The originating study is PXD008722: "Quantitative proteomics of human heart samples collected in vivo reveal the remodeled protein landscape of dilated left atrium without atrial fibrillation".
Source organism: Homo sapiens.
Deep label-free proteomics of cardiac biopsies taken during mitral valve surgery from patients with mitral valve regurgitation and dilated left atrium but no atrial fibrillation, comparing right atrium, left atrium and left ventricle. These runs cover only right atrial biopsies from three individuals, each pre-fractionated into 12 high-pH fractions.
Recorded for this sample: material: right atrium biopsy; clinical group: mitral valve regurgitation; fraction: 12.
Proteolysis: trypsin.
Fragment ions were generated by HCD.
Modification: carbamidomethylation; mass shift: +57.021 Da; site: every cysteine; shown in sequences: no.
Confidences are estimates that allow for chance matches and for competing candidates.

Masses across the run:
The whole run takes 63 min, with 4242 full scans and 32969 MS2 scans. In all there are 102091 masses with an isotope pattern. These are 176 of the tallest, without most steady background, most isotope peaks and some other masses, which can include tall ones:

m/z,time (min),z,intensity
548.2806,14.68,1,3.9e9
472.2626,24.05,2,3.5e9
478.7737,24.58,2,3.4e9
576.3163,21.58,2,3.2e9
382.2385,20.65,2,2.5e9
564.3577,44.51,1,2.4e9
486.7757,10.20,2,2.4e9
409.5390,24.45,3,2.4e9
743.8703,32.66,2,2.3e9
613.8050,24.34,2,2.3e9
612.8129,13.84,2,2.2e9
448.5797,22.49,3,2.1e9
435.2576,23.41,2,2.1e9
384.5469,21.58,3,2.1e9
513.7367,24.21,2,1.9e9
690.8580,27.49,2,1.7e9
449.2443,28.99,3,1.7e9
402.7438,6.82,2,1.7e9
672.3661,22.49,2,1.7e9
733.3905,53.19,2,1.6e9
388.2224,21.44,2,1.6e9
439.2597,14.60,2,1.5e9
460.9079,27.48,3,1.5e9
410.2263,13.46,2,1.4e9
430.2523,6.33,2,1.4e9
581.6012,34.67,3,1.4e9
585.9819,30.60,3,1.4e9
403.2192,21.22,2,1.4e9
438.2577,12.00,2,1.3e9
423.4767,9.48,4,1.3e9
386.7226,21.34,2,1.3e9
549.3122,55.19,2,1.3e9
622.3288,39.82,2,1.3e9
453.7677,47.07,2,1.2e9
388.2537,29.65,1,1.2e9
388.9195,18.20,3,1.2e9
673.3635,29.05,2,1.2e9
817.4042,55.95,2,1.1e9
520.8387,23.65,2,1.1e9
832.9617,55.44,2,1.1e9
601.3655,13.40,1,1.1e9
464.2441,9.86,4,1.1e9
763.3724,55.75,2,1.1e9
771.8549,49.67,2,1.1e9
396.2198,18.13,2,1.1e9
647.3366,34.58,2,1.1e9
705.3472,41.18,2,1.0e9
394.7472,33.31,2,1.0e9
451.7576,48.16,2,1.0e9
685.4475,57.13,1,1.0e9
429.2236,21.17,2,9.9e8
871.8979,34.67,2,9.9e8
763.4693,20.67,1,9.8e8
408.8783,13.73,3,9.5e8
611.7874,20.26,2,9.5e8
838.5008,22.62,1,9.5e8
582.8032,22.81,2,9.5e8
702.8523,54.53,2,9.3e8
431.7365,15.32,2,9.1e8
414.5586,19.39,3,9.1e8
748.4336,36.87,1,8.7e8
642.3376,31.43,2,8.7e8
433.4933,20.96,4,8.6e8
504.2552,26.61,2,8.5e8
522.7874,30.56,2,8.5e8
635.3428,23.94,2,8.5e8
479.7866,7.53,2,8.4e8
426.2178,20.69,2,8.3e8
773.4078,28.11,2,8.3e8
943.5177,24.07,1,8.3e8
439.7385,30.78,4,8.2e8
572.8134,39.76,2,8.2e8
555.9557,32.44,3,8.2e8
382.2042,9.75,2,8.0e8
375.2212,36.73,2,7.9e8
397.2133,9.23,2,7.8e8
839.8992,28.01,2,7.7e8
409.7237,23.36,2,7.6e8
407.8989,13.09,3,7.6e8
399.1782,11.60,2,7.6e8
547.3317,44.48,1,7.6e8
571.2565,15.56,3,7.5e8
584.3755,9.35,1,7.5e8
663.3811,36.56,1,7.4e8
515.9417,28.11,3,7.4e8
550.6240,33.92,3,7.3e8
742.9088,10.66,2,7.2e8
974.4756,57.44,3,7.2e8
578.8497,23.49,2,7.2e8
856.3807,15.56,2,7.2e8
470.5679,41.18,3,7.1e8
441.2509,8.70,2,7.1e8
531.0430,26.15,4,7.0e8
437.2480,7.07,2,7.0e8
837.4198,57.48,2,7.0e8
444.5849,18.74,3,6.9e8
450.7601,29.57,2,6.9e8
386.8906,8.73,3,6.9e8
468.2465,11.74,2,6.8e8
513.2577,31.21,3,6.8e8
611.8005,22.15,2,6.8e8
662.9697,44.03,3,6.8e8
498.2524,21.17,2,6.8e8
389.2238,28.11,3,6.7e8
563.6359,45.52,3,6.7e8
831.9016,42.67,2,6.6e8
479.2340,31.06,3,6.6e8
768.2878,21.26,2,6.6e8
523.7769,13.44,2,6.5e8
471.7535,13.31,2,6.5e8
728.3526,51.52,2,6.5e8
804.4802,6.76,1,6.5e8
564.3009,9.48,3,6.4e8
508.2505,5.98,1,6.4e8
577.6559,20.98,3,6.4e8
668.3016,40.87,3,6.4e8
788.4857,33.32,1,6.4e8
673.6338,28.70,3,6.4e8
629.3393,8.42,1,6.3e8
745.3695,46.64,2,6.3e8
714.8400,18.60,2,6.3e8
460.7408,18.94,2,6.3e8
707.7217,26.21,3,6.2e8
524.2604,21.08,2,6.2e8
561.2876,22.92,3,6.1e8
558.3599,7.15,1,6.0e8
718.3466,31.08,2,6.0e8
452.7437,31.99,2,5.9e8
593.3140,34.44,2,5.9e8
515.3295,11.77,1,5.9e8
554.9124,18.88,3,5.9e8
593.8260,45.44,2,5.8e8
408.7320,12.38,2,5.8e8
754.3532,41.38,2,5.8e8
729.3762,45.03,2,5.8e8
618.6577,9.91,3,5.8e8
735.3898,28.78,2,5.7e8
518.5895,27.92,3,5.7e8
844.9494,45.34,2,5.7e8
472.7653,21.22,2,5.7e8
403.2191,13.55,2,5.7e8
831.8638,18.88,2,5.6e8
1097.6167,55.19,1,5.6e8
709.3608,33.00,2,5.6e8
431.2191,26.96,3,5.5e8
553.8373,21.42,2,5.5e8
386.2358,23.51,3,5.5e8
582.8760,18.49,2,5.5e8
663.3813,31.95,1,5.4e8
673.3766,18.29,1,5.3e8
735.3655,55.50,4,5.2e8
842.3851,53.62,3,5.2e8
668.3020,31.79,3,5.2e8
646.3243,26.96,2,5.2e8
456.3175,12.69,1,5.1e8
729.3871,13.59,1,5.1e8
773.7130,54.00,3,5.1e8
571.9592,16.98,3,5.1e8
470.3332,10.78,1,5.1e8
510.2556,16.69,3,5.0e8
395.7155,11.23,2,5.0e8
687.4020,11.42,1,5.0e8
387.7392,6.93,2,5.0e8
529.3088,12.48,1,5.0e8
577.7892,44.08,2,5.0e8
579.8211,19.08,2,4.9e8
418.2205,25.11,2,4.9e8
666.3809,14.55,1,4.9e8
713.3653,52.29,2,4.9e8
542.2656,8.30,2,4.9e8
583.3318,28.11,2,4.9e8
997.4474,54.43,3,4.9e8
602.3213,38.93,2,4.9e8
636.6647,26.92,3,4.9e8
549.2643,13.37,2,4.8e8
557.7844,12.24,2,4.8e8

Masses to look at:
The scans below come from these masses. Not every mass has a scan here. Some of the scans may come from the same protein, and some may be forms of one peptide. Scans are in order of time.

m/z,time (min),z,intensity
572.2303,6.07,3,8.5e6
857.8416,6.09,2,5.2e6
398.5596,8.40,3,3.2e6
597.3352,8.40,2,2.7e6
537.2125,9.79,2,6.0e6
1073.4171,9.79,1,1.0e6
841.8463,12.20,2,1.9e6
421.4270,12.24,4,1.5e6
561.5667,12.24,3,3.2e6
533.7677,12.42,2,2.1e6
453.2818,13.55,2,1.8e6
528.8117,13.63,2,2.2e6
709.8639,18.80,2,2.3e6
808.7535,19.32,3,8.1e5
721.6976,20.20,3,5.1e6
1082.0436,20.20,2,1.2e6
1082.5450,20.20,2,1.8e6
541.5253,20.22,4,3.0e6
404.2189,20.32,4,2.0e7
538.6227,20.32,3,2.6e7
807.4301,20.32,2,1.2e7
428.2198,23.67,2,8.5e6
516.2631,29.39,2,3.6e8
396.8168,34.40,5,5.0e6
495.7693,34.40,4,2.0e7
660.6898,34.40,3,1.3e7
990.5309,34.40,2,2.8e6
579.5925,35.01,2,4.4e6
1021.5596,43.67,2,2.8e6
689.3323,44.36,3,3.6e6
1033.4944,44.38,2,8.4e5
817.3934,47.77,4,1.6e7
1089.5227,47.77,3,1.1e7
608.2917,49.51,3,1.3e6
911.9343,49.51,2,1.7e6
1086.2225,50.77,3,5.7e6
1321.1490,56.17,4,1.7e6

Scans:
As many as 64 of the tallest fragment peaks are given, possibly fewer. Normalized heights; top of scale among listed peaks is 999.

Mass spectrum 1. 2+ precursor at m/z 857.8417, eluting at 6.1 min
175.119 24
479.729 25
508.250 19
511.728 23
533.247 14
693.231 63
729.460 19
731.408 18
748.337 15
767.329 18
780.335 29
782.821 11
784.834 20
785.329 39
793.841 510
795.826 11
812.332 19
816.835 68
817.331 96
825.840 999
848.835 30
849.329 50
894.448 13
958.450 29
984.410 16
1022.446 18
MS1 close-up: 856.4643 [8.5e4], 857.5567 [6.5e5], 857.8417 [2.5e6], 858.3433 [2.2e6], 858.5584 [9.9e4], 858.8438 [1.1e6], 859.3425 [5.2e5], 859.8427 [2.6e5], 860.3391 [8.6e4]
Best hit: KCCEDGM[+15.9949]RENPM[+15.9949]R
P(correct): 90%
Peak assignments:
825.840 precursor-CH4SO(2+)
693.231 b5
849.329 precursor-NH3(2+)
848.835 precursor-H2O(2+)
958.450 y8-CH4SO
479.729 y8-CH4SO(2+)
175.119 y1
511.728 y8(2+)
1022.446 y8
533.247 y4

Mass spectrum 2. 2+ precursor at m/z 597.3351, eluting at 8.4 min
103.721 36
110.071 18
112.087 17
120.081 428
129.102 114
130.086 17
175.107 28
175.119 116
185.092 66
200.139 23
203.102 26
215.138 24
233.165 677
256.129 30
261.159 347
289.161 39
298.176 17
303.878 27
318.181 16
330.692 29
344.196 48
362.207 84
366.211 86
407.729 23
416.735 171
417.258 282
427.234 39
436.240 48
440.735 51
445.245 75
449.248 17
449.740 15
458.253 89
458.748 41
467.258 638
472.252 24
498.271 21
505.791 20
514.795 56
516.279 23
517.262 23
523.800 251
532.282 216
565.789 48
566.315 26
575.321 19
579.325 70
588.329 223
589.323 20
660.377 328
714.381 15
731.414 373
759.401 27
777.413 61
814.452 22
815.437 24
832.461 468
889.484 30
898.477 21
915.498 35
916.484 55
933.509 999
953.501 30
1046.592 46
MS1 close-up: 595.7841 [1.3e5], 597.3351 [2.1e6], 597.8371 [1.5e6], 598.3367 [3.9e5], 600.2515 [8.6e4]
Best hit: FLTTAKDKNR
P(correct): 99%
Peak assignments:
933.509 y8
233.165 a2
467.258 y8(2+)
832.461 y7
120.081 immonium F
731.414 y6
261.159 b2
660.377 y5
417.258 y3
523.800 y9(2+)
588.329 precursor-H2O(2+)
532.282 y4
416.735 y7(2+)
175.119 y1
458.253 y8-H2O(2+)
366.211 y6(2+)
362.207 b3
445.245 b4-H2O
185.092 internal TT-H2O
777.413 b7
514.795 y9-H2O(2+)
916.484 y8-NH3
344.196 b3-H2O
1046.592 y9
458.748 y8-NH3(2+)
289.161 y2
915.498 y8-H2O
330.692 y5(2+)
175.107 internal TT-CO
759.401 b7-H2O
203.102 internal TT
215.138 internal LT
815.437 y7-NH3
200.139 internal AK
407.729 y7-H2O(2+)
516.279 b5-H2O
814.452 y7-H2O
112.087 immonium R-NH3
714.381 y6-NH3

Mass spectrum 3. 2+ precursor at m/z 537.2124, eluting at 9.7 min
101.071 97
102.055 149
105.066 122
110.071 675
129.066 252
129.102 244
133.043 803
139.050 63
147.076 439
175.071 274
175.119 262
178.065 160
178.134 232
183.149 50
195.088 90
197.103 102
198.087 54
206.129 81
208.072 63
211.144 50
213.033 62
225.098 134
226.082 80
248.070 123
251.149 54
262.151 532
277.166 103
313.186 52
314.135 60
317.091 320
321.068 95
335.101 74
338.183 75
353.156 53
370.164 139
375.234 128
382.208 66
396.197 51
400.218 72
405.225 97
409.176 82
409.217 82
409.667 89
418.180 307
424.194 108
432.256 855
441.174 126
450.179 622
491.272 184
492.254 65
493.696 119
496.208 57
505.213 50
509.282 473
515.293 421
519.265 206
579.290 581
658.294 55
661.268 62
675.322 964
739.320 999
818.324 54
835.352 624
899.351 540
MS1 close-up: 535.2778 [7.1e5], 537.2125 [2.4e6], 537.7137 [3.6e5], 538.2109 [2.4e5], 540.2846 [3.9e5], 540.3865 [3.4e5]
Best hit: SSCCM[+15.9949]GLSR
P(correct): 99%
Peak assignments:
739.320 y6
675.322 y6-CH4SO
432.256 y4
133.043 immonium C(cam)
835.352 y7-CH4SO
450.179 y7(2+)
579.290 y5
899.351 y7
262.151 y2
147.076 a2
515.293 y5-CH4SO
317.091 b3-H2O
418.180 y7-CH4SO(2+)
175.071 b2
175.119 y1
370.164 y6(2+)
375.234 y3
441.174 y7-H2O(2+)
248.070 internal SC
493.696 y8(2+)
321.068 internal CC
335.101 b3
505.213 precursor-CH4SO(2+)

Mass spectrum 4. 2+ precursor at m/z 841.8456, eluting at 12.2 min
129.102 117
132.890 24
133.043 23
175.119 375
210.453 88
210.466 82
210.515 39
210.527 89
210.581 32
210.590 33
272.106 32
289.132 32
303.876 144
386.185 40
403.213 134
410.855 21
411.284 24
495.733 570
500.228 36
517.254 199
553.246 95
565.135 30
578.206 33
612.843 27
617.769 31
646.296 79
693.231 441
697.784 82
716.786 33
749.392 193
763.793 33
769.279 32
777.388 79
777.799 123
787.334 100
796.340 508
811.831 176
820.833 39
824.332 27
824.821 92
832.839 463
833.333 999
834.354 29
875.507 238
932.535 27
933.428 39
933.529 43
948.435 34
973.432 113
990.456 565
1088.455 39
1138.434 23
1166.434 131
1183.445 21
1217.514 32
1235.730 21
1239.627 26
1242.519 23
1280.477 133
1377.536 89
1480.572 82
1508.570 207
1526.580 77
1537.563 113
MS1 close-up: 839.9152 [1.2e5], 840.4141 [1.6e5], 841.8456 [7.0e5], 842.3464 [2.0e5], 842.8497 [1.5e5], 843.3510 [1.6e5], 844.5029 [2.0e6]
Relative to scan 1, the neutral mass is about 31.99 Da lighter. Shared peaks include scan 1's b5 and y1. Moved by the same mass, divided by the ion's charge: that scan's y8 to 990.456, y8(2+) to 495.733.
Best hit: KCCEDGMRENPMR
P(correct): 99%
Peak assignments:
833.333 precursor-NH3(2+)
495.733 y8(2+)
990.456 y8
832.839 precursor-H2O(2+)
693.231 b5
175.119 y1
1508.570 b12
517.254 y4
403.213 y3
1280.477 b10
1166.434 b9
777.799 y12(2+)
973.432 y8-NH3
1537.563 y12-NH3
553.246 y9(2+)
1377.536 b11
697.784 y11(2+)
1480.572 a12
646.296 y5
386.185 y3-NH3
1088.455 y9-NH3
933.428 y7
500.228 y4-NH3
578.206 b4
769.279 y12-NH3(2+)
272.106 b2-NH3
289.132 b2
617.769 y10(2+)
565.135 internal CCED
133.043 immonium C(cam)
1138.434 a9

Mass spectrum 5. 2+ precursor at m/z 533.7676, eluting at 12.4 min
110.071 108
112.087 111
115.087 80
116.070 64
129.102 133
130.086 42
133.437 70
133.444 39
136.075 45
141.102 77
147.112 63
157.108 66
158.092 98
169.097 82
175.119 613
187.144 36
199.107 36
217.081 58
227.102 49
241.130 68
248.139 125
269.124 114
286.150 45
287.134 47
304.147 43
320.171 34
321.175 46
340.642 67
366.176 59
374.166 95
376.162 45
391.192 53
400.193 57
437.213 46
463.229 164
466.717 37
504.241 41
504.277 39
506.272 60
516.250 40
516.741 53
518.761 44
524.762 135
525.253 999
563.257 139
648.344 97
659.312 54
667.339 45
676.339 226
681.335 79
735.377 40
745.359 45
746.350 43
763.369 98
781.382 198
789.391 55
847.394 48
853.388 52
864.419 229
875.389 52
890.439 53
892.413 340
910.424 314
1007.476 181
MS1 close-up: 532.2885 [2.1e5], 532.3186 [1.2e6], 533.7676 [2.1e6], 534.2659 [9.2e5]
Best hit: RENYLSER
P(correct): 99%
Peak assignments:
525.253 precursor-NH3(2+)
175.119 y1
892.413 b7
910.424 y7
864.419 a7
676.339 b5
781.382 y6
563.257 b4
524.762 precursor-H2O(2+)
269.124 b2-NH3
112.087 immonium R-NH3
158.092 y1-NH3
763.369 b6
648.344 a5
374.166 y3-NH3
157.108 y1-H2O
217.081 internal SE
400.193 b3
659.312 b5-NH3
391.192 y3
875.389 b7-NH3
287.134 y2-NH3
745.359 b6-H2O
667.339 y5
136.075 immonium Y
286.150 b2
746.350 b6-NH3
735.377 a6
504.277 y4

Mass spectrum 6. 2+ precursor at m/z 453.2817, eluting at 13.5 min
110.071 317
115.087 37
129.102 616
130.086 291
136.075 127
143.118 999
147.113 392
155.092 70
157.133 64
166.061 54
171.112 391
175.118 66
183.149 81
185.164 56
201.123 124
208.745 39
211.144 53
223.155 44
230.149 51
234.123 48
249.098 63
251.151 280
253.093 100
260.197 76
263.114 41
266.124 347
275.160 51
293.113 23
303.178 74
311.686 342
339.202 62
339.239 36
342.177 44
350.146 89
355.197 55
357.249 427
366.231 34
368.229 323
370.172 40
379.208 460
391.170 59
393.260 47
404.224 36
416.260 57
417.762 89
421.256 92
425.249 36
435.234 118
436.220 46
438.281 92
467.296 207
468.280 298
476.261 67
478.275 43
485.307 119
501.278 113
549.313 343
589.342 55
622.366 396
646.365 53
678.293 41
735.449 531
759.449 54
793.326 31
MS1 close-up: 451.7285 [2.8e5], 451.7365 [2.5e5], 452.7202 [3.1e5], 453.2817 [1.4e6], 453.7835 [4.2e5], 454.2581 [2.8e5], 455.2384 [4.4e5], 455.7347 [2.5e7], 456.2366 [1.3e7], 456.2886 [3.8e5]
Best hit: AVLHQPLK
P(correct): 99%
Peak assignments:
143.118 a2
129.102 y1-H2O
735.449 y6
379.208 internal LHQ
357.249 y3
622.366 y5
147.113 y1
171.112 b2
266.124 internal HQ
549.313 b5
311.686 y5(2+)
368.229 y6(2+)
110.071 immonium H
468.280 y4-NH3
130.086 y1-NH3
251.151 internal LH
467.296 y4-H2O
485.307 y4
421.256 b4
417.762 y7(2+)
183.149 internal PL-CO
260.197 y2
476.261 internal LHQP
339.202 internal QPL
759.449 b7
646.365 b6
211.144 internal PL
275.160 b5(2+)
393.260 a4
223.155 internal LH-CO
478.275 internal VLHQ
339.239 y3-H2O

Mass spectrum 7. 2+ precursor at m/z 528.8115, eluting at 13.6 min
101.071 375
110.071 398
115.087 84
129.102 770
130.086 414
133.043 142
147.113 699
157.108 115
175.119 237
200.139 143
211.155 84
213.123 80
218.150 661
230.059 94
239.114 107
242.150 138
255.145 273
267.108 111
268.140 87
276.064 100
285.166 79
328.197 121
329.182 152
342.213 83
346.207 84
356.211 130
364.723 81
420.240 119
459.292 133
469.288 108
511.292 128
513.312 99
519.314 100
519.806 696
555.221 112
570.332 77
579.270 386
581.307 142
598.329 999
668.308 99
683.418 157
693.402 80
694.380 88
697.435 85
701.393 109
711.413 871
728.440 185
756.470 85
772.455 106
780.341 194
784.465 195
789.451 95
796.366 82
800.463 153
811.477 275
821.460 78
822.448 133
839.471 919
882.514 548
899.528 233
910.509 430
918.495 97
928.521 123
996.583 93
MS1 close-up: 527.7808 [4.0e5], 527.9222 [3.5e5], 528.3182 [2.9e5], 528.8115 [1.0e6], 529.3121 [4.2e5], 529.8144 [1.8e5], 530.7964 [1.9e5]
Best hit: QRLAELQAK
P(correct): 99%
Peak assignments:
598.329 b5
839.471 b7
711.413 b6
129.102 y1-H2O
147.113 y1
519.806 precursor-H2O(2+)
218.150 y2
882.514 a8
910.509 b8
130.086 y1-NH3
101.071 a1
811.477 a7
683.418 a6
329.182 y3-NH3
200.139 y2-H2O
581.307 b5-NH3
242.150 internal LQ
459.292 y4
822.448 b7-NH3
356.211 b6(2+)
328.197 y3-H2O
420.240 b7(2+)
469.288 b4
772.455 y7
694.380 b6-NH3
268.140 b2-NH3
346.207 y3
693.402 b6-H2O
285.166 b2
821.460 b7-H2O
570.332 a5

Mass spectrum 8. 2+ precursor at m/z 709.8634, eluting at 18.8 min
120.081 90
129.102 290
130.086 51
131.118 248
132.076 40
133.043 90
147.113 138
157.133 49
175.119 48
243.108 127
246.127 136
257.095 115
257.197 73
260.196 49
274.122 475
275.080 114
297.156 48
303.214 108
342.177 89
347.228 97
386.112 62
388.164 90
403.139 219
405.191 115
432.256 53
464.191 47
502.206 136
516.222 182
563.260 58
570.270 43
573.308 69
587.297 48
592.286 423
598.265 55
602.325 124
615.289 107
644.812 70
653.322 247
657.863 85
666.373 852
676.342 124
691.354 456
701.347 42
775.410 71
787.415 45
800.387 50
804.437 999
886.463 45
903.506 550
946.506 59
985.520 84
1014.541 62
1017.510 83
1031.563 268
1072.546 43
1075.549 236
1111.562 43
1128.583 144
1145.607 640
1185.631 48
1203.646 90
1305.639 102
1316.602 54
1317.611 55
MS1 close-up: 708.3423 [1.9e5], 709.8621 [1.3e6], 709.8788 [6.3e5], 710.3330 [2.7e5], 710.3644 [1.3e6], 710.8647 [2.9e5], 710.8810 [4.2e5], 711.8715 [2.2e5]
Best hit: ICNQVLVCERK
P(correct): 99%
Peak assignments:
804.437 y6
1145.607 y9
903.506 y7
274.122 b2
691.354 y5
592.286 y4
129.102 y1-H2O
1031.563 y8
653.322 y10(2+)
403.139 internal CNQ
516.222 b4
1128.583 y9-NH3
147.113 y1
502.206 internal CNQV
246.127 a2
243.108 internal NQ
275.080 internal CN
303.214 y2
615.289 b5
1305.639 y10
133.043 immonium C(cam)
388.164 b3
342.177 internal NQV
644.812 y10-NH3(2+)
573.308 y9(2+)
1014.541 y8-NH3
598.265 b5-NH3
432.256 y3
130.086 y1-NH3
587.297 a5
787.415 y6-NH3
701.347 precursor-NH3(2+)

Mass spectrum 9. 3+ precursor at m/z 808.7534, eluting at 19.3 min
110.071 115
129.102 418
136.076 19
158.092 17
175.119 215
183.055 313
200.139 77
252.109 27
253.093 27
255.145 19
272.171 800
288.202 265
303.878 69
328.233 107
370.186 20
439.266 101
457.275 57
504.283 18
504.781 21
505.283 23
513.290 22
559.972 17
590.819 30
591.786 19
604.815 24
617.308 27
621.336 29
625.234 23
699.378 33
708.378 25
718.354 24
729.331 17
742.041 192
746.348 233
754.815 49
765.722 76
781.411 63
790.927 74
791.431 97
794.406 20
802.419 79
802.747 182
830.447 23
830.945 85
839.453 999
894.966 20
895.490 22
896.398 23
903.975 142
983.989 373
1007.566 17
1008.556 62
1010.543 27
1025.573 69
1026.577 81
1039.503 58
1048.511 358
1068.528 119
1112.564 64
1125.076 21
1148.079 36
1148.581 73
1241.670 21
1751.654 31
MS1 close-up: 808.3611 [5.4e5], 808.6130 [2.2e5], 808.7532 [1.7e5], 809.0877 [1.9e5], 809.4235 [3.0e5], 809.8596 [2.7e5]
Best hit: KAKECEPPSAGAAVTARPGQEIR selected as M+1
P(correct): 90%
Peak assignments:
839.453 y17(2+)
983.989 y19(2+)
1048.511 y20(2+)
288.202 y2
746.348 b6
175.119 y1
742.041 y21(3+)
802.747 precursor-NH3(3+)
903.975 y18(2+)
1068.528 b21(2+)
328.233 b3
439.266 b4-H2O
791.431 y16(2+) M+1
830.945 y17-NH3(2+)
802.419 precursor-H2O(3+)
200.139 b2
765.722 y22(3+)
790.927 y16(2+)
1148.581 y22(2+) M+1
1112.564 y21(2+)
1039.503 y20-H2O(2+)
457.275 b4
1148.079 y22(2+)
699.378 y6
590.819 y11-NH3(2+)
1010.543 y9-NH3
617.308 b5
718.354 a6
830.447 y17-H2O(2+)
505.283 y9-H2O(2+)
1125.076 b22(2+)
894.966 y18-H2O(2+)
158.092 y1-NH3

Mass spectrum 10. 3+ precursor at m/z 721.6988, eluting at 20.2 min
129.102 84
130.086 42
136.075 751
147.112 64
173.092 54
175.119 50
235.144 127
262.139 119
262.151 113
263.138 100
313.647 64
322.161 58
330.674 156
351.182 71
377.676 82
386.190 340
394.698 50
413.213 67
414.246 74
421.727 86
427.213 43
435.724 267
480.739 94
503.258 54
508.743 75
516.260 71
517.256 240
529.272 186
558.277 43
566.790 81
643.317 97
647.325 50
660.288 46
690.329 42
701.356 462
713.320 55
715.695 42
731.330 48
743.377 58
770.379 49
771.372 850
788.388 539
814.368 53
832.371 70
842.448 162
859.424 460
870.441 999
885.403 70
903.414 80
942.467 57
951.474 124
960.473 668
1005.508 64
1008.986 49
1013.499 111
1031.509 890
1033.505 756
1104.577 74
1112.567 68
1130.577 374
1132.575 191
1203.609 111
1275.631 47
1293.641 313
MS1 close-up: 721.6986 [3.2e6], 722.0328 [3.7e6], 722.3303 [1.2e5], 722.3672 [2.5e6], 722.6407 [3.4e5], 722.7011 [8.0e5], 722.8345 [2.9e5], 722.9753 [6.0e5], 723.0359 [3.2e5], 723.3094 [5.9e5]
Best hit: SRAVDNQVYVATASPARDDK
P(correct): 99%
Peak assignments:
870.441 b8
1031.509 y10
771.372 b7
1033.505 b9
136.075 immonium Y
960.473 y9
788.388 y7
701.356 y6
859.424 y8
1130.577 y11
386.190 b7(2+)
1293.641 y12
435.724 b8(2+)
517.256 b9(2+)
1132.575 b10
529.272 b5
842.448 a8
235.144 internal VY-CO
951.474 b18(2+)
262.139 y2
1203.609 b11
1013.499 y10-H2O
263.138 internal VY
643.317 b6
480.739 y9(2+)
129.102 y1-H2O
377.676 b7-NH3(2+)
566.790 b10(2+)
508.743 b9-NH3(2+)
1104.577 a10
414.246 b4
516.260 y10(2+)
351.182 y6(2+)
1112.567 y11-H2O
147.112 y1
1005.508 a9
313.647 b6-NH3(2+)
322.161 b6(2+)
743.377 a7
942.467 y9-H2O
173.092 internal AT
394.698 y7(2+)
647.325 y12(2+)
770.379 y7-H2O
1008.986 b19(2+)
1275.631 y12-H2O
427.213 b8-NH3(2+)
558.277 b10-NH3(2+)
130.086 y1-NH3
715.695 precursor-H2O(3+)

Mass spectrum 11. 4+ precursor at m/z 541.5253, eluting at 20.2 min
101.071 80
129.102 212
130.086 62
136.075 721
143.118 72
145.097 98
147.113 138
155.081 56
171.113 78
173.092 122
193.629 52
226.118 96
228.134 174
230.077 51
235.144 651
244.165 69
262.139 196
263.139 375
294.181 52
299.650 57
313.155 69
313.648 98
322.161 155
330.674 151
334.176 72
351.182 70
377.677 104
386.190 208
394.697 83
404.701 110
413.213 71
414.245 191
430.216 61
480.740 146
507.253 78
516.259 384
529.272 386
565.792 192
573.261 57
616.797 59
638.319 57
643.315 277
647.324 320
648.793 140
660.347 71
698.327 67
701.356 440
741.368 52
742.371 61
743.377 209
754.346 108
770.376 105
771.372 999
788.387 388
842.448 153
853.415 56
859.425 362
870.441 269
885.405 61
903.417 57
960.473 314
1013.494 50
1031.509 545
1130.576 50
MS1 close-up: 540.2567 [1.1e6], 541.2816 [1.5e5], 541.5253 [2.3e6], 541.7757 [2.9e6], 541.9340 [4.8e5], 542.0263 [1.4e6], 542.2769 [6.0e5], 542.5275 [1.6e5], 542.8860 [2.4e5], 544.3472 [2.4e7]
The same neutral mass as scan 10, at another charge and at about the same time. The peaks in common include that scan's y7(2+), y8, y9, y9(2+), y10, y10(2+), y11 and y12(2+).
Best hit: SRAVDNQVYVATASPARDDK
P(correct): 99%
Peak assignments:
771.372 b7
136.075 immonium Y
235.144 internal VY-CO
1031.509 y10
701.356 y6
788.387 y7
529.272 b5
516.259 y10(2+)
263.139 internal VY
859.425 y8
647.324 y12(2+)
960.473 y9
643.315 b6
870.441 b8
129.102 y1-H2O
743.377 a7
386.190 b7(2+)
262.139 y2
565.792 y11(2+)
414.245 b4
228.134 internal QV
322.161 b6(2+)
842.448 a8
480.740 y9(2+)
147.113 y1
173.092 internal AT
754.346 b7-NH3
770.376 y7-H2O
377.677 b7-NH3(2+)
145.097 internal AT-CO
313.648 b6-NH3(2+)
394.697 y7(2+)
101.071 immonium Q
507.253 y10-H2O(2+)
171.113 internal AV
334.176 internal YVA
143.118 internal AV-CO
351.182 y6(2+)
313.155 b6-H2O(2+)
130.086 y1-NH3
430.216 y8(2+)
638.319 y12-H2O(2+)
155.081 internal AT-H2O
853.415 b8-NH3
230.077 internal DN
1130.576 y11
1013.494 y10-H2O

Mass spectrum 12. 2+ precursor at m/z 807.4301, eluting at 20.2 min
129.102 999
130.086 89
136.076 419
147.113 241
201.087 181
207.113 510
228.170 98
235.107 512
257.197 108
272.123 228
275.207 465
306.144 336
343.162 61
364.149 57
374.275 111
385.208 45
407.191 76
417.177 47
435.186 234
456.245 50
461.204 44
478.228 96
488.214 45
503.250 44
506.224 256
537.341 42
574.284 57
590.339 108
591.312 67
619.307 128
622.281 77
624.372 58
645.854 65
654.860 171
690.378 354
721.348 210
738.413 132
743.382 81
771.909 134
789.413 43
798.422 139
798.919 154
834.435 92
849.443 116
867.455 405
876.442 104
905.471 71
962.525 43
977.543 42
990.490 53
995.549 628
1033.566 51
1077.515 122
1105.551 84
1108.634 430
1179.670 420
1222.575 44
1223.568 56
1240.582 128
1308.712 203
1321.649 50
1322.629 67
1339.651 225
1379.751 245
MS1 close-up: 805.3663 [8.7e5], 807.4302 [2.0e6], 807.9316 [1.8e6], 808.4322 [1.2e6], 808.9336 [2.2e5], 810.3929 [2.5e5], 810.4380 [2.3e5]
Best hit: AYAEALKENSYVKK
P(correct): 99%
Peak assignments:
129.102 y1-H2O
995.549 y8
235.107 b2
207.113 a2
275.207 y2
1108.634 y9
1179.670 y10
136.076 immonium Y
867.455 y7
690.378 y12(2+)
306.144 b3
506.224 b5
1379.751 y12
147.113 y1
435.186 b4
272.123 internal AEA
1339.651 b12
1308.712 y11
201.087 internal AE
654.860 y11(2+)
798.919 precursor-NH3(2+)
798.422 precursor-H2O(2+)
771.909 y13(2+)
738.413 y6
1240.582 b11
619.307 b6
1077.515 b10
849.443 y7-H2O
374.275 y3
590.339 y10(2+)
257.197 y2-H2O
876.442 b8
228.170 internal VK
478.228 a5
130.086 y1-NH3
407.191 a4
591.312 a6
1322.629 b12-NH3
645.854 y11-H2O(2+)
624.372 y5
364.149 internal YAE
1223.568 b11-H2O M+1
990.490 b9
1321.649 b12-H2O
417.177 b4-H2O
488.214 b5-H2O
385.208 internal AEAL
1222.575 b11-H2O
537.341 y4
977.543 y8-H2O

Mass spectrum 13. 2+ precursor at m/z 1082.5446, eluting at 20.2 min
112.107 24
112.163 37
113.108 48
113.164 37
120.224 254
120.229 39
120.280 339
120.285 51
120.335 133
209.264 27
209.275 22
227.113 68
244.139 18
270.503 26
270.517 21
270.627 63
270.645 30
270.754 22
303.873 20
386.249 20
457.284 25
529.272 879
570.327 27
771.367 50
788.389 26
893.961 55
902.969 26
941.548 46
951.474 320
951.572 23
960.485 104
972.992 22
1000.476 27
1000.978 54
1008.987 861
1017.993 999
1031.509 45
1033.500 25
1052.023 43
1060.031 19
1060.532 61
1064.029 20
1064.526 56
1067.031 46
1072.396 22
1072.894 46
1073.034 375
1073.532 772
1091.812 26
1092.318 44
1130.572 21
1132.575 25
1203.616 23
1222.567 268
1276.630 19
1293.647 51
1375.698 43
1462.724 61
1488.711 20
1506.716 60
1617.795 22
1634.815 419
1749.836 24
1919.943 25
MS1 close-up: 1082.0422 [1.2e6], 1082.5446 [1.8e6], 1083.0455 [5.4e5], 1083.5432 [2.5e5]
Best hit: SRAVDNQVYVATASPARDDK selected as M+1
P(correct): 99%
Peak assignments:
529.272 b5
1008.987 b19(2+)
1073.532 precursor-NH3(2+)
1634.815 y15
1073.034 precursor-H2O(2+)
951.474 b18(2+)
960.485 y9
227.113 b2-NH3
1462.724 b14
893.961 b17(2+)
1000.978 b19-NH3(2+) M+1
1293.647 y12
771.367 b7
1031.509 y10
1375.698 b13
1000.476 b19-NH3(2+)
788.389 y7
1919.943 y18
1033.500 b9
1132.575 b10
1749.836 y16
1203.616 b11
1617.795 y15-NH3
1130.572 y11
1276.630 y12-NH3
244.139 b2

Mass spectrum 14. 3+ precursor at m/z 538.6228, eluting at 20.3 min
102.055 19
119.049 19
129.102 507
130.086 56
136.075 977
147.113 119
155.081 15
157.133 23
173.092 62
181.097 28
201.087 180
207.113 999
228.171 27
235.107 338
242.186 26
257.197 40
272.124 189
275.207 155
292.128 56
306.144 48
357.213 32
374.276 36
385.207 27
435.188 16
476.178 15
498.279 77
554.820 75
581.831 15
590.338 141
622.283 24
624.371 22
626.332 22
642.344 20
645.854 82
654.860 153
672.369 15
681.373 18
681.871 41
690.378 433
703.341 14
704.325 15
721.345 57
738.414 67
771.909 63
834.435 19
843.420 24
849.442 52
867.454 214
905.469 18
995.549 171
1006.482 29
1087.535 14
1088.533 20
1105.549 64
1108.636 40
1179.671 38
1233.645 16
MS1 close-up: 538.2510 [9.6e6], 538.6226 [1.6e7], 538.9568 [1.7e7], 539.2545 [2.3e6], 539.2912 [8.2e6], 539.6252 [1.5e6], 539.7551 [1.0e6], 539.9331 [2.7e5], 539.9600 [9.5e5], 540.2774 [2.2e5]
Same neutral mass as scan 12, in a different charge state and at about the same time. The peaks in common include that scan's y7, y8, y9, y10, y10(2+), y11(2+), y12(2+) and y13(2+).
Best hit: AYAEALKENSYVKK
P(correct): 99%
Peak assignments:
207.113 a2
136.075 immonium Y
129.102 y1-H2O
690.378 y12(2+)
235.107 b2
867.454 y7
272.124 internal AEA
201.087 internal AE
995.549 y8
275.207 y2
654.860 y11(2+)
590.338 y10(2+)
147.113 y1
645.854 y11-H2O(2+)
498.279 y8(2+)
554.820 y9(2+)
738.414 y6
771.909 y13(2+)
173.092 internal AE-CO
130.086 y1-NH3
849.442 y7-H2O
306.144 b3
681.871 y12-NH3(2+)
1108.636 y9
257.197 y2-H2O
1179.671 y10
374.276 y3
228.171 internal VK
385.207 internal AEAL
242.186 internal LK
624.371 y5
102.055 immonium E
681.373 y12-H2O(2+)
435.188 b4
581.831 y10-NH3(2+)

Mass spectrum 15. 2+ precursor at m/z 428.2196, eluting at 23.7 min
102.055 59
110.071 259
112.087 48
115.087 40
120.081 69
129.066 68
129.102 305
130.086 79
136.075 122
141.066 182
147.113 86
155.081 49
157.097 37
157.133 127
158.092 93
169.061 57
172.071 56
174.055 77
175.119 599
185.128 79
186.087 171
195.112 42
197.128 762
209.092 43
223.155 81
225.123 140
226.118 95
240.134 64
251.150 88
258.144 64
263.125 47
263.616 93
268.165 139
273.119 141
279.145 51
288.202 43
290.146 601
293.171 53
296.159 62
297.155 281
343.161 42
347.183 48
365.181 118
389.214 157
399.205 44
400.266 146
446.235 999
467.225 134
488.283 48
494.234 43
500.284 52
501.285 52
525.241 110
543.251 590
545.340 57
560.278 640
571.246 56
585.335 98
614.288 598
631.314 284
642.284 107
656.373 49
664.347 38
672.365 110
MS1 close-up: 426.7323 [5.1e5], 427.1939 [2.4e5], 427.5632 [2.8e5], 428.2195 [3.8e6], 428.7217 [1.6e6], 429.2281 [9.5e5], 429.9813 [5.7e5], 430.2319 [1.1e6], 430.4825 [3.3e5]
Best hit: [-17.0265]-QLANGVDR
P(correct): 99%
Peak assignments:
446.235 y4
197.128 a2
560.278 y5
290.146 y2
175.119 y1
614.288 y6-NH3
543.251 y5-NH3
129.102 internal GV-CO
631.314 y6
186.087 internal AN
389.214 y3
273.119 y2-NH3
225.123 b2
268.165 a3
467.225 b5
157.133 internal LA-CO
158.092 y1-NH3
185.128 internal LA
296.159 b3
172.071 internal NG
112.087 immonium R-NH3
157.097 internal GV

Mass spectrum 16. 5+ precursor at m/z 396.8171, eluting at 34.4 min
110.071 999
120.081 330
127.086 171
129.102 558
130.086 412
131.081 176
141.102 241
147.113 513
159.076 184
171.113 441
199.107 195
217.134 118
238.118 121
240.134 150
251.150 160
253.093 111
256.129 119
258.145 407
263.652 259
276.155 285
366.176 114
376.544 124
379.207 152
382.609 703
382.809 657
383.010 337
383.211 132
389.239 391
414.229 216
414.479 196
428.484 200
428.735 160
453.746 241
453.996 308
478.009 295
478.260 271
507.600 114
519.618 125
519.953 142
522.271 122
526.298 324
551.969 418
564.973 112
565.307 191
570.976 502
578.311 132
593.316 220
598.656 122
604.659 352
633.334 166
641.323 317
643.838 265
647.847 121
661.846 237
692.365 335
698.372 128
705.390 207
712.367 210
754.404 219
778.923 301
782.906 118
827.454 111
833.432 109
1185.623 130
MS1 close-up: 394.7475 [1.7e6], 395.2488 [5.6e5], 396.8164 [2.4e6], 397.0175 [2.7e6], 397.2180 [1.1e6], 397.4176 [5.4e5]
Best hit: APTGPFKREELLDHLEK
P(correct): 99%
Peak assignments:
110.071 immonium H
382.609 y16(5+)
382.809 y16(5+) M+1
129.102 y1-H2O
147.113 y1
570.976 y14(3+)
171.113 internal PT-CO
551.969 y13(3+)
130.086 y1-NH3
258.145 y2-H2O
389.239 y3
604.659 y15(3+)
383.010 y16(5+) M+2
120.081 immonium F
526.298 y4
641.323 y5
778.923 y12(2+)
276.155 y2
263.652 y4(2+)
141.102 a2
754.404 y6
705.390 y11(2+)
199.107 internal PT
159.076 internal TG
131.081 internal TG-CO
251.150 internal HL
519.953 y12(3+) M+1
383.211 y16(5+) M+3
519.618 y12(3+)
238.118 internal PTG-H2O
256.129 internal PTG
366.176 internal LDH
253.093 internal DH
827.454 y13(2+)

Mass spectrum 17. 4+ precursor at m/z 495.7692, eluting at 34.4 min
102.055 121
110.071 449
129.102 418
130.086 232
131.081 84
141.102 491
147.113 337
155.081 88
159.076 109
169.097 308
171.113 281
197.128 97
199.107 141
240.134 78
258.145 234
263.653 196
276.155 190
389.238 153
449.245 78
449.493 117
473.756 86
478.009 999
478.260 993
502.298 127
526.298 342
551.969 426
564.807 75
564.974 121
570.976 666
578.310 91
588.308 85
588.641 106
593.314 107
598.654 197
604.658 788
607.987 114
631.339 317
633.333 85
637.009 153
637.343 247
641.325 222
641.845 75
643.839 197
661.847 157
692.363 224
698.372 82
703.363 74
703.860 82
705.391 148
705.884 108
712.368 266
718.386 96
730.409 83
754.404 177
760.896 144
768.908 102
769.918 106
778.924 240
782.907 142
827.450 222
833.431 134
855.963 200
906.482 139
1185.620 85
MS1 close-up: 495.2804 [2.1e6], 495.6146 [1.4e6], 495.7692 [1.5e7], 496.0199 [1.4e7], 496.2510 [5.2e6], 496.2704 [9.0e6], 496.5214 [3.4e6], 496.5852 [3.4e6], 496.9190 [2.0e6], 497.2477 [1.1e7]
The same neutral mass as scan 16, in a different charge state and at about the same time. Recurring here: that scan's y5, y6, y11(2+), y12(2+), y13(2+), y13(3+), y14(3+) and y15(3+).
Best hit: APTGPFKREELLDHLEK
P(correct): 99%
Peak assignments:
478.009 y16(4+)
478.260 y16(4+) M+1
604.658 y15(3+)
570.976 y14(3+)
141.102 a2
110.071 immonium H
551.969 y13(3+)
129.102 y1-H2O
526.298 y4
147.113 y1
169.097 b2
171.113 internal PT-CO
637.343 y16(3+) M+1
778.924 y12(2+)
258.145 y2-H2O
130.086 y1-NH3
641.325 y5
827.450 y13(2+)
855.963 y14(2+)
263.653 y4(2+)
276.155 y2
754.404 y6
637.009 y16(3+)
389.238 y3
705.391 y11(2+)
199.107 internal PT
906.482 y15(2+)
102.055 immonium E
159.076 internal TG
769.918 y12-H2O(2+)
155.081 internal GP
131.081 internal TG-CO

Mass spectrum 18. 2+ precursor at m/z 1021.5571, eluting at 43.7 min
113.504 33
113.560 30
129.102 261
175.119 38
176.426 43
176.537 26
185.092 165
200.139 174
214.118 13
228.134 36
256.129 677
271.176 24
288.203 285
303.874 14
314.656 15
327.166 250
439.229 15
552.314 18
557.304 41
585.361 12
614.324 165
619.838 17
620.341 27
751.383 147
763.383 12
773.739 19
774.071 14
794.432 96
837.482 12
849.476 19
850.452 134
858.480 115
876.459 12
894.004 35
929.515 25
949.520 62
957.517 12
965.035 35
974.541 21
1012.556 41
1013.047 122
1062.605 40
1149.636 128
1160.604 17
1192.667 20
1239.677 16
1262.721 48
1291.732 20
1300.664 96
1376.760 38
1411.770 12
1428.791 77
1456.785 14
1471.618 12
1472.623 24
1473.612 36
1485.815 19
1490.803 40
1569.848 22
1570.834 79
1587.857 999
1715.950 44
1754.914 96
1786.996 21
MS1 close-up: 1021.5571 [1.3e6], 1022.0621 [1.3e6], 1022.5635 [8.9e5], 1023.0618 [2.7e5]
Best hit: [+42.0106]-AAAAKPNNLSLVVHGPGDLR
P(correct): 99%
Peak assignments:
1587.857 y15
256.129 b3
288.203 y2
327.166 b4
200.139 internal AK
185.092 b2
614.324 y6
751.383 y7
850.452 y8
1149.636 y11
1013.047 precursor-NH3(2+)
858.480 y16(2+)
1754.914 b18
794.432 y15(2+)
1570.834 y15-NH3
1428.791 b14
949.520 y9
1262.721 y12
1715.950 y16
1012.556 precursor-H2O(2+)
557.304 y5
1062.605 y10
1490.803 y14
1376.760 y13
175.119 y1
228.134 a3
965.035 y19(2+)
894.004 y17(2+)
929.515 y18(2+)
271.176 y2-NH3
1569.848 y15-H2O
1786.996 y17
1192.667 b12
1291.732 b13
1485.815 b15
849.476 y16-H2O(2+)
552.314 b6
439.229 internal PNNL
214.118 internal AAA
1411.770 b14-NH3
876.459 b9-NH3

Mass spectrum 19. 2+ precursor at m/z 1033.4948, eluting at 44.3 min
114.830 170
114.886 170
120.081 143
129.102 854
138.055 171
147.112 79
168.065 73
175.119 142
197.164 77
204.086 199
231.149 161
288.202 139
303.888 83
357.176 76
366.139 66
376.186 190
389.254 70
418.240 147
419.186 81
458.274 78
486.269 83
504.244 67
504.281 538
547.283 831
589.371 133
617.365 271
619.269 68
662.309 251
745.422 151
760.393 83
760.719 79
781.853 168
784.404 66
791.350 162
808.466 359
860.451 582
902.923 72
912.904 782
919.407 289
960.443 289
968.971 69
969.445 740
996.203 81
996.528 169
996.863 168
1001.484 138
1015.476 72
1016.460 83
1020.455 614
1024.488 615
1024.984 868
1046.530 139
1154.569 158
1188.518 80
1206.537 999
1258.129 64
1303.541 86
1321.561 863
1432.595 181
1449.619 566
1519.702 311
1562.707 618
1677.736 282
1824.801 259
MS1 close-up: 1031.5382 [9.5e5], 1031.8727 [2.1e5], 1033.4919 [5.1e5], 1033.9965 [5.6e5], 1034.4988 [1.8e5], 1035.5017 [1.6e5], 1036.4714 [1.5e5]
Best hit: KIFDLQDWTQEDERDK
P(correct): 99%
Peak assignments:
1206.537 y9
1024.984 precursor-NH3(2+)
1321.561 y10
129.102 y1-H2O
547.283 y4
912.904 y14(2+)
969.445 y15(2+)
1562.707 y12
1024.488 precursor-H2O(2+)
1020.455 y8
860.451 b7
1449.619 y11
504.281 b4
1519.702 b12
919.407 y7
960.443 b15(2+)
1677.736 y13
617.365 b5
1824.801 y14
662.309 y5
376.186 internal IFD
1432.595 y11-NH3
781.853 y12(2+)
791.350 y6
745.422 b6
418.240 y3
120.081 immonium F
1046.530 b8
589.371 a5
1303.541 y10-H2O
486.269 b4-H2O
1188.518 y9-H2O
147.112 y1
357.176 internal DLQ
902.923 b14(2+)
389.254 b3
504.244 internal FDLQ

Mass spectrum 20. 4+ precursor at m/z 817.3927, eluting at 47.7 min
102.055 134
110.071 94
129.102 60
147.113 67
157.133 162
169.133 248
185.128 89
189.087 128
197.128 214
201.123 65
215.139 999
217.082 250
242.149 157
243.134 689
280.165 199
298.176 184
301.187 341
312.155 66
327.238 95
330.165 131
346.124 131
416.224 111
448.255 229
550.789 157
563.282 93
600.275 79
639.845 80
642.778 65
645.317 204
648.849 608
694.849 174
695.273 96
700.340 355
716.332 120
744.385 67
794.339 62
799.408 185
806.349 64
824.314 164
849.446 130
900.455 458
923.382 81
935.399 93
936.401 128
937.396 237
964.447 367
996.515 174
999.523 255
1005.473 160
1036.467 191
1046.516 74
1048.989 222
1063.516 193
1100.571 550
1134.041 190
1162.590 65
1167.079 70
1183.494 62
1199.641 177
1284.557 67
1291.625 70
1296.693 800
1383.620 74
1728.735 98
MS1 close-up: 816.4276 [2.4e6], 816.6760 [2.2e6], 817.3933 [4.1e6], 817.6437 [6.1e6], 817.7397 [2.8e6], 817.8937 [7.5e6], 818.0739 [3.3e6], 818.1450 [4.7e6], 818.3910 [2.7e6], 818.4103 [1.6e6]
Best hit: LESEETM[+15.9949]VLEAHDAQGDVPVTVTVHDFPGK
P(correct): 99%
Peak assignments:
215.139 a2
1296.693 y12
243.134 b2
648.849 y12(2+)
1100.571 y10
900.455 y8
700.340 y6
301.187 y3
999.523 y9
217.082 internal ES
169.133 internal VP-CO
448.255 y4
197.128 internal VP
280.165 internal PVT-H2O
799.408 y7
298.176 internal PVT
1199.641 y11
550.789 y10(2+)
102.055 immonium E
330.165 b3
346.124 internal ESE
189.087 internal ES-CO
936.401 b17(2+)
110.071 immonium H
563.282 y5
935.399 b8
639.845 y12-H2O(2+)
147.113 y1
312.155 b3-H2O
201.123 internal VT
129.102 y1-H2O
Probably co-isolated: ALGISPFHEHAEVVFTANDSGPR (3+, m/z 817.74): b2 185.128, b3 242.149, y4 416.224, y7 716.332, y9 964.447, y10 1063.516, y11 1162.590, y12 1291.625

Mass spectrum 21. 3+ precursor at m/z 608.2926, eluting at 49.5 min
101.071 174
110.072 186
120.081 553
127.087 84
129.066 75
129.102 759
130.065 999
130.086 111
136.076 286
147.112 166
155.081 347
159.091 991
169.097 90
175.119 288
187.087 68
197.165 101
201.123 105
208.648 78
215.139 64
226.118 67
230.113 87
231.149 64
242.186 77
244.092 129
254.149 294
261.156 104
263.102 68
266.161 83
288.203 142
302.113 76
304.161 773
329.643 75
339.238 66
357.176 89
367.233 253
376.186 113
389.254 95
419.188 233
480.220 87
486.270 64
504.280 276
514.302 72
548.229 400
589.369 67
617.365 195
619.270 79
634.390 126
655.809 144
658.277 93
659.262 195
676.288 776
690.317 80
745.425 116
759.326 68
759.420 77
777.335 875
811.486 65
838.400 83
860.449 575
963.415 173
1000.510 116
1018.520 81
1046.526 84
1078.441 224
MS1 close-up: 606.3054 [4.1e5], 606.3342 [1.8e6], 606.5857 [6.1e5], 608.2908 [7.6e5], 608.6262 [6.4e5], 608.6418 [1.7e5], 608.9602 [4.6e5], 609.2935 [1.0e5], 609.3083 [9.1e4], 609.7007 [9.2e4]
Relative to scan 19, this peptide measures about 243.12 Da lighter. The peaks in common include that scan's b3, b4, b5, b6, b7 and b8. Moved by the same mass: that scan's y3 to 175.119 (y1 here), y4 to 304.161 (y2 here), y5 to 419.188 (y3 here), y6 to 548.229 (y4 here), y7 to 676.288 (y5 here).
Best hit: KIFDLQDWTQEDER
P(correct): 99%
Peak assignments:
159.091 immonium W
777.335 y6
676.288 y5
304.161 y2
860.449 b7
120.081 immonium F
548.229 y4
175.119 y1
504.280 b4
419.188 y3
1078.441 y8
617.365 b5
659.262 y5-NH3
101.071 immonium Q
963.415 y7
244.092 internal QD
745.425 b6
376.186 internal IFD
389.254 b3
658.277 y5-H2O
357.176 internal DLQ
230.113 internal TQ
1046.526 b8
242.186 b2
302.113 internal DW
329.643 y5-H2O(2+)
759.326 y6-H2O
263.102 internal FD
589.369 a5
486.270 b4-H2O

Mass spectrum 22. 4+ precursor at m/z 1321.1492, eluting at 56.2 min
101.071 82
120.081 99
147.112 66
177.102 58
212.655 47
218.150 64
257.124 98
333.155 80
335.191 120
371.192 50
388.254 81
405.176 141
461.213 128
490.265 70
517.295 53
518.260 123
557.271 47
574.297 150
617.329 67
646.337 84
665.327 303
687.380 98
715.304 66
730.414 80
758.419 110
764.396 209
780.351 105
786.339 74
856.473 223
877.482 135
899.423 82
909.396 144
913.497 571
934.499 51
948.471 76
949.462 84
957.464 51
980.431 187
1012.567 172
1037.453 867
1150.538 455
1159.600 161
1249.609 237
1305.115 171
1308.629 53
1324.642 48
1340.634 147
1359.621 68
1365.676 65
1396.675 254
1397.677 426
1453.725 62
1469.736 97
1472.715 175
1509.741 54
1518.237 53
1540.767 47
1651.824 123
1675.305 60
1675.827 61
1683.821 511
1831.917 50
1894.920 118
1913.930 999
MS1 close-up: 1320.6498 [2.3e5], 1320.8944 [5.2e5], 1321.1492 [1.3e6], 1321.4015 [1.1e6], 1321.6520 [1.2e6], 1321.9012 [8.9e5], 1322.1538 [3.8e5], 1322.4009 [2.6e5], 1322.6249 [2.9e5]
Best hit: unidentified

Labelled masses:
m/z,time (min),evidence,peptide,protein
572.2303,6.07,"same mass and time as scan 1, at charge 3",KCCEDGM[+15.9949]RENPM[+15.9949]R,C3
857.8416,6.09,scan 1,KCCEDGM[+15.9949]RENPM[+15.9949]R,C3
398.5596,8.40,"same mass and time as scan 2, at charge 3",FLTTAKDKNR,C3
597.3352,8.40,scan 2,FLTTAKDKNR,C3
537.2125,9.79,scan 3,SSCCM[+15.9949]GLSR,MYO18A
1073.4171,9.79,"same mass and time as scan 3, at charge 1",SSCCM[+15.9949]GLSR,MYO18A
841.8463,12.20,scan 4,KCCEDGMRENPMR,C3
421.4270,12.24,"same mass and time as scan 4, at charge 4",KCCEDGMRENPMR,C3
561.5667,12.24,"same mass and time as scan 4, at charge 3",KCCEDGMRENPMR,C3
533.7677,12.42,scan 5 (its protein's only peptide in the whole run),RENYLSER,TRAK1 (rests on one peptide)
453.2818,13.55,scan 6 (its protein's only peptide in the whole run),AVLHQPLK,SEC24D (rests on one peptide)
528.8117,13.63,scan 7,QRLAELQAK,PDCD5
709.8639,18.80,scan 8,ICNQVLVCERK,SUCLA2
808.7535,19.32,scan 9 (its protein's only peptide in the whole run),KAKECEPPSAGAAVTARPGQEIR selected as M+1,LNPK (rests on one peptide)
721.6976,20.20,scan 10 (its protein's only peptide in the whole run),SRAVDNQVYVATASPARDDK,NIT2 (rests on one peptide)
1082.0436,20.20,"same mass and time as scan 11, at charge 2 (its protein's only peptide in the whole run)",SRAVDNQVYVATASPARDDK,NIT2 (rests on one peptide)
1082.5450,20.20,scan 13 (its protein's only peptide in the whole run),SRAVDNQVYVATASPARDDK selected as M+1,NIT2 (rests on one peptide)
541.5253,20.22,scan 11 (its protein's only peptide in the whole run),SRAVDNQVYVATASPARDDK,NIT2 (rests on one peptide)
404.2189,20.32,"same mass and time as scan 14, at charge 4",AYAEALKENSYVKK,TMOD1
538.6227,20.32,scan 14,AYAEALKENSYVKK,TMOD1
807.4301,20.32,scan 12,AYAEALKENSYVKK,TMOD1
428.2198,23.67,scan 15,[-17.0265]-QLANGVDR,C3
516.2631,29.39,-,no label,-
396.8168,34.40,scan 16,APTGPFKREELLDHLEK,TMOD1
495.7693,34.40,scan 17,APTGPFKREELLDHLEK,TMOD1
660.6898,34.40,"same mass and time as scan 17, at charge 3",APTGPFKREELLDHLEK,TMOD1
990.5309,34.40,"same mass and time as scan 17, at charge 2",APTGPFKREELLDHLEK,TMOD1
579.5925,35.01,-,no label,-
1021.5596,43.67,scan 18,[+42.0106]-AAAAKPNNLSLVVHGPGDLR,SORD
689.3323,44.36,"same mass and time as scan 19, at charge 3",KIFDLQDWTQEDERDK,SUCLA2
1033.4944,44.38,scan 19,KIFDLQDWTQEDERDK,SUCLA2
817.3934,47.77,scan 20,LESEETM[+15.9949]VLEAHDAQGDVPVTVTVHDFPGK,C3
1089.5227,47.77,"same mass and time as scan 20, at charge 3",LESEETM[+15.9949]VLEAHDAQGDVPVTVTVHDFPGK,C3
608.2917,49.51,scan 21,KIFDLQDWTQEDER,SUCLA2
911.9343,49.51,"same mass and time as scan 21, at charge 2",KIFDLQDWTQEDER,SUCLA2
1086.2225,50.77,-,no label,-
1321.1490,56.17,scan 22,no label,-

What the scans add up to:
- Scans 1, 2, 4, 15 and 20: 4 peptides of Complement C3 (C3, P01024). These scans cover residues 36-65, 692-704, 1210-1219 and 1420-1427 of its 1663 residues.
- Scans 8, 19 and 21: 3 peptides of Succinate--CoA ligase [ADP-forming] subunit beta, mitochondrial (SUCLA2, Q9P2R7). These scans cover residues 151-161 and 287-302 of its 463 residues.
- Scans 12, 14, 16 and 17: 2 peptides of Tropomodulin-1 (TMOD1, P28289). These scans cover residues 57-73 and 215-228 of its 359 residues.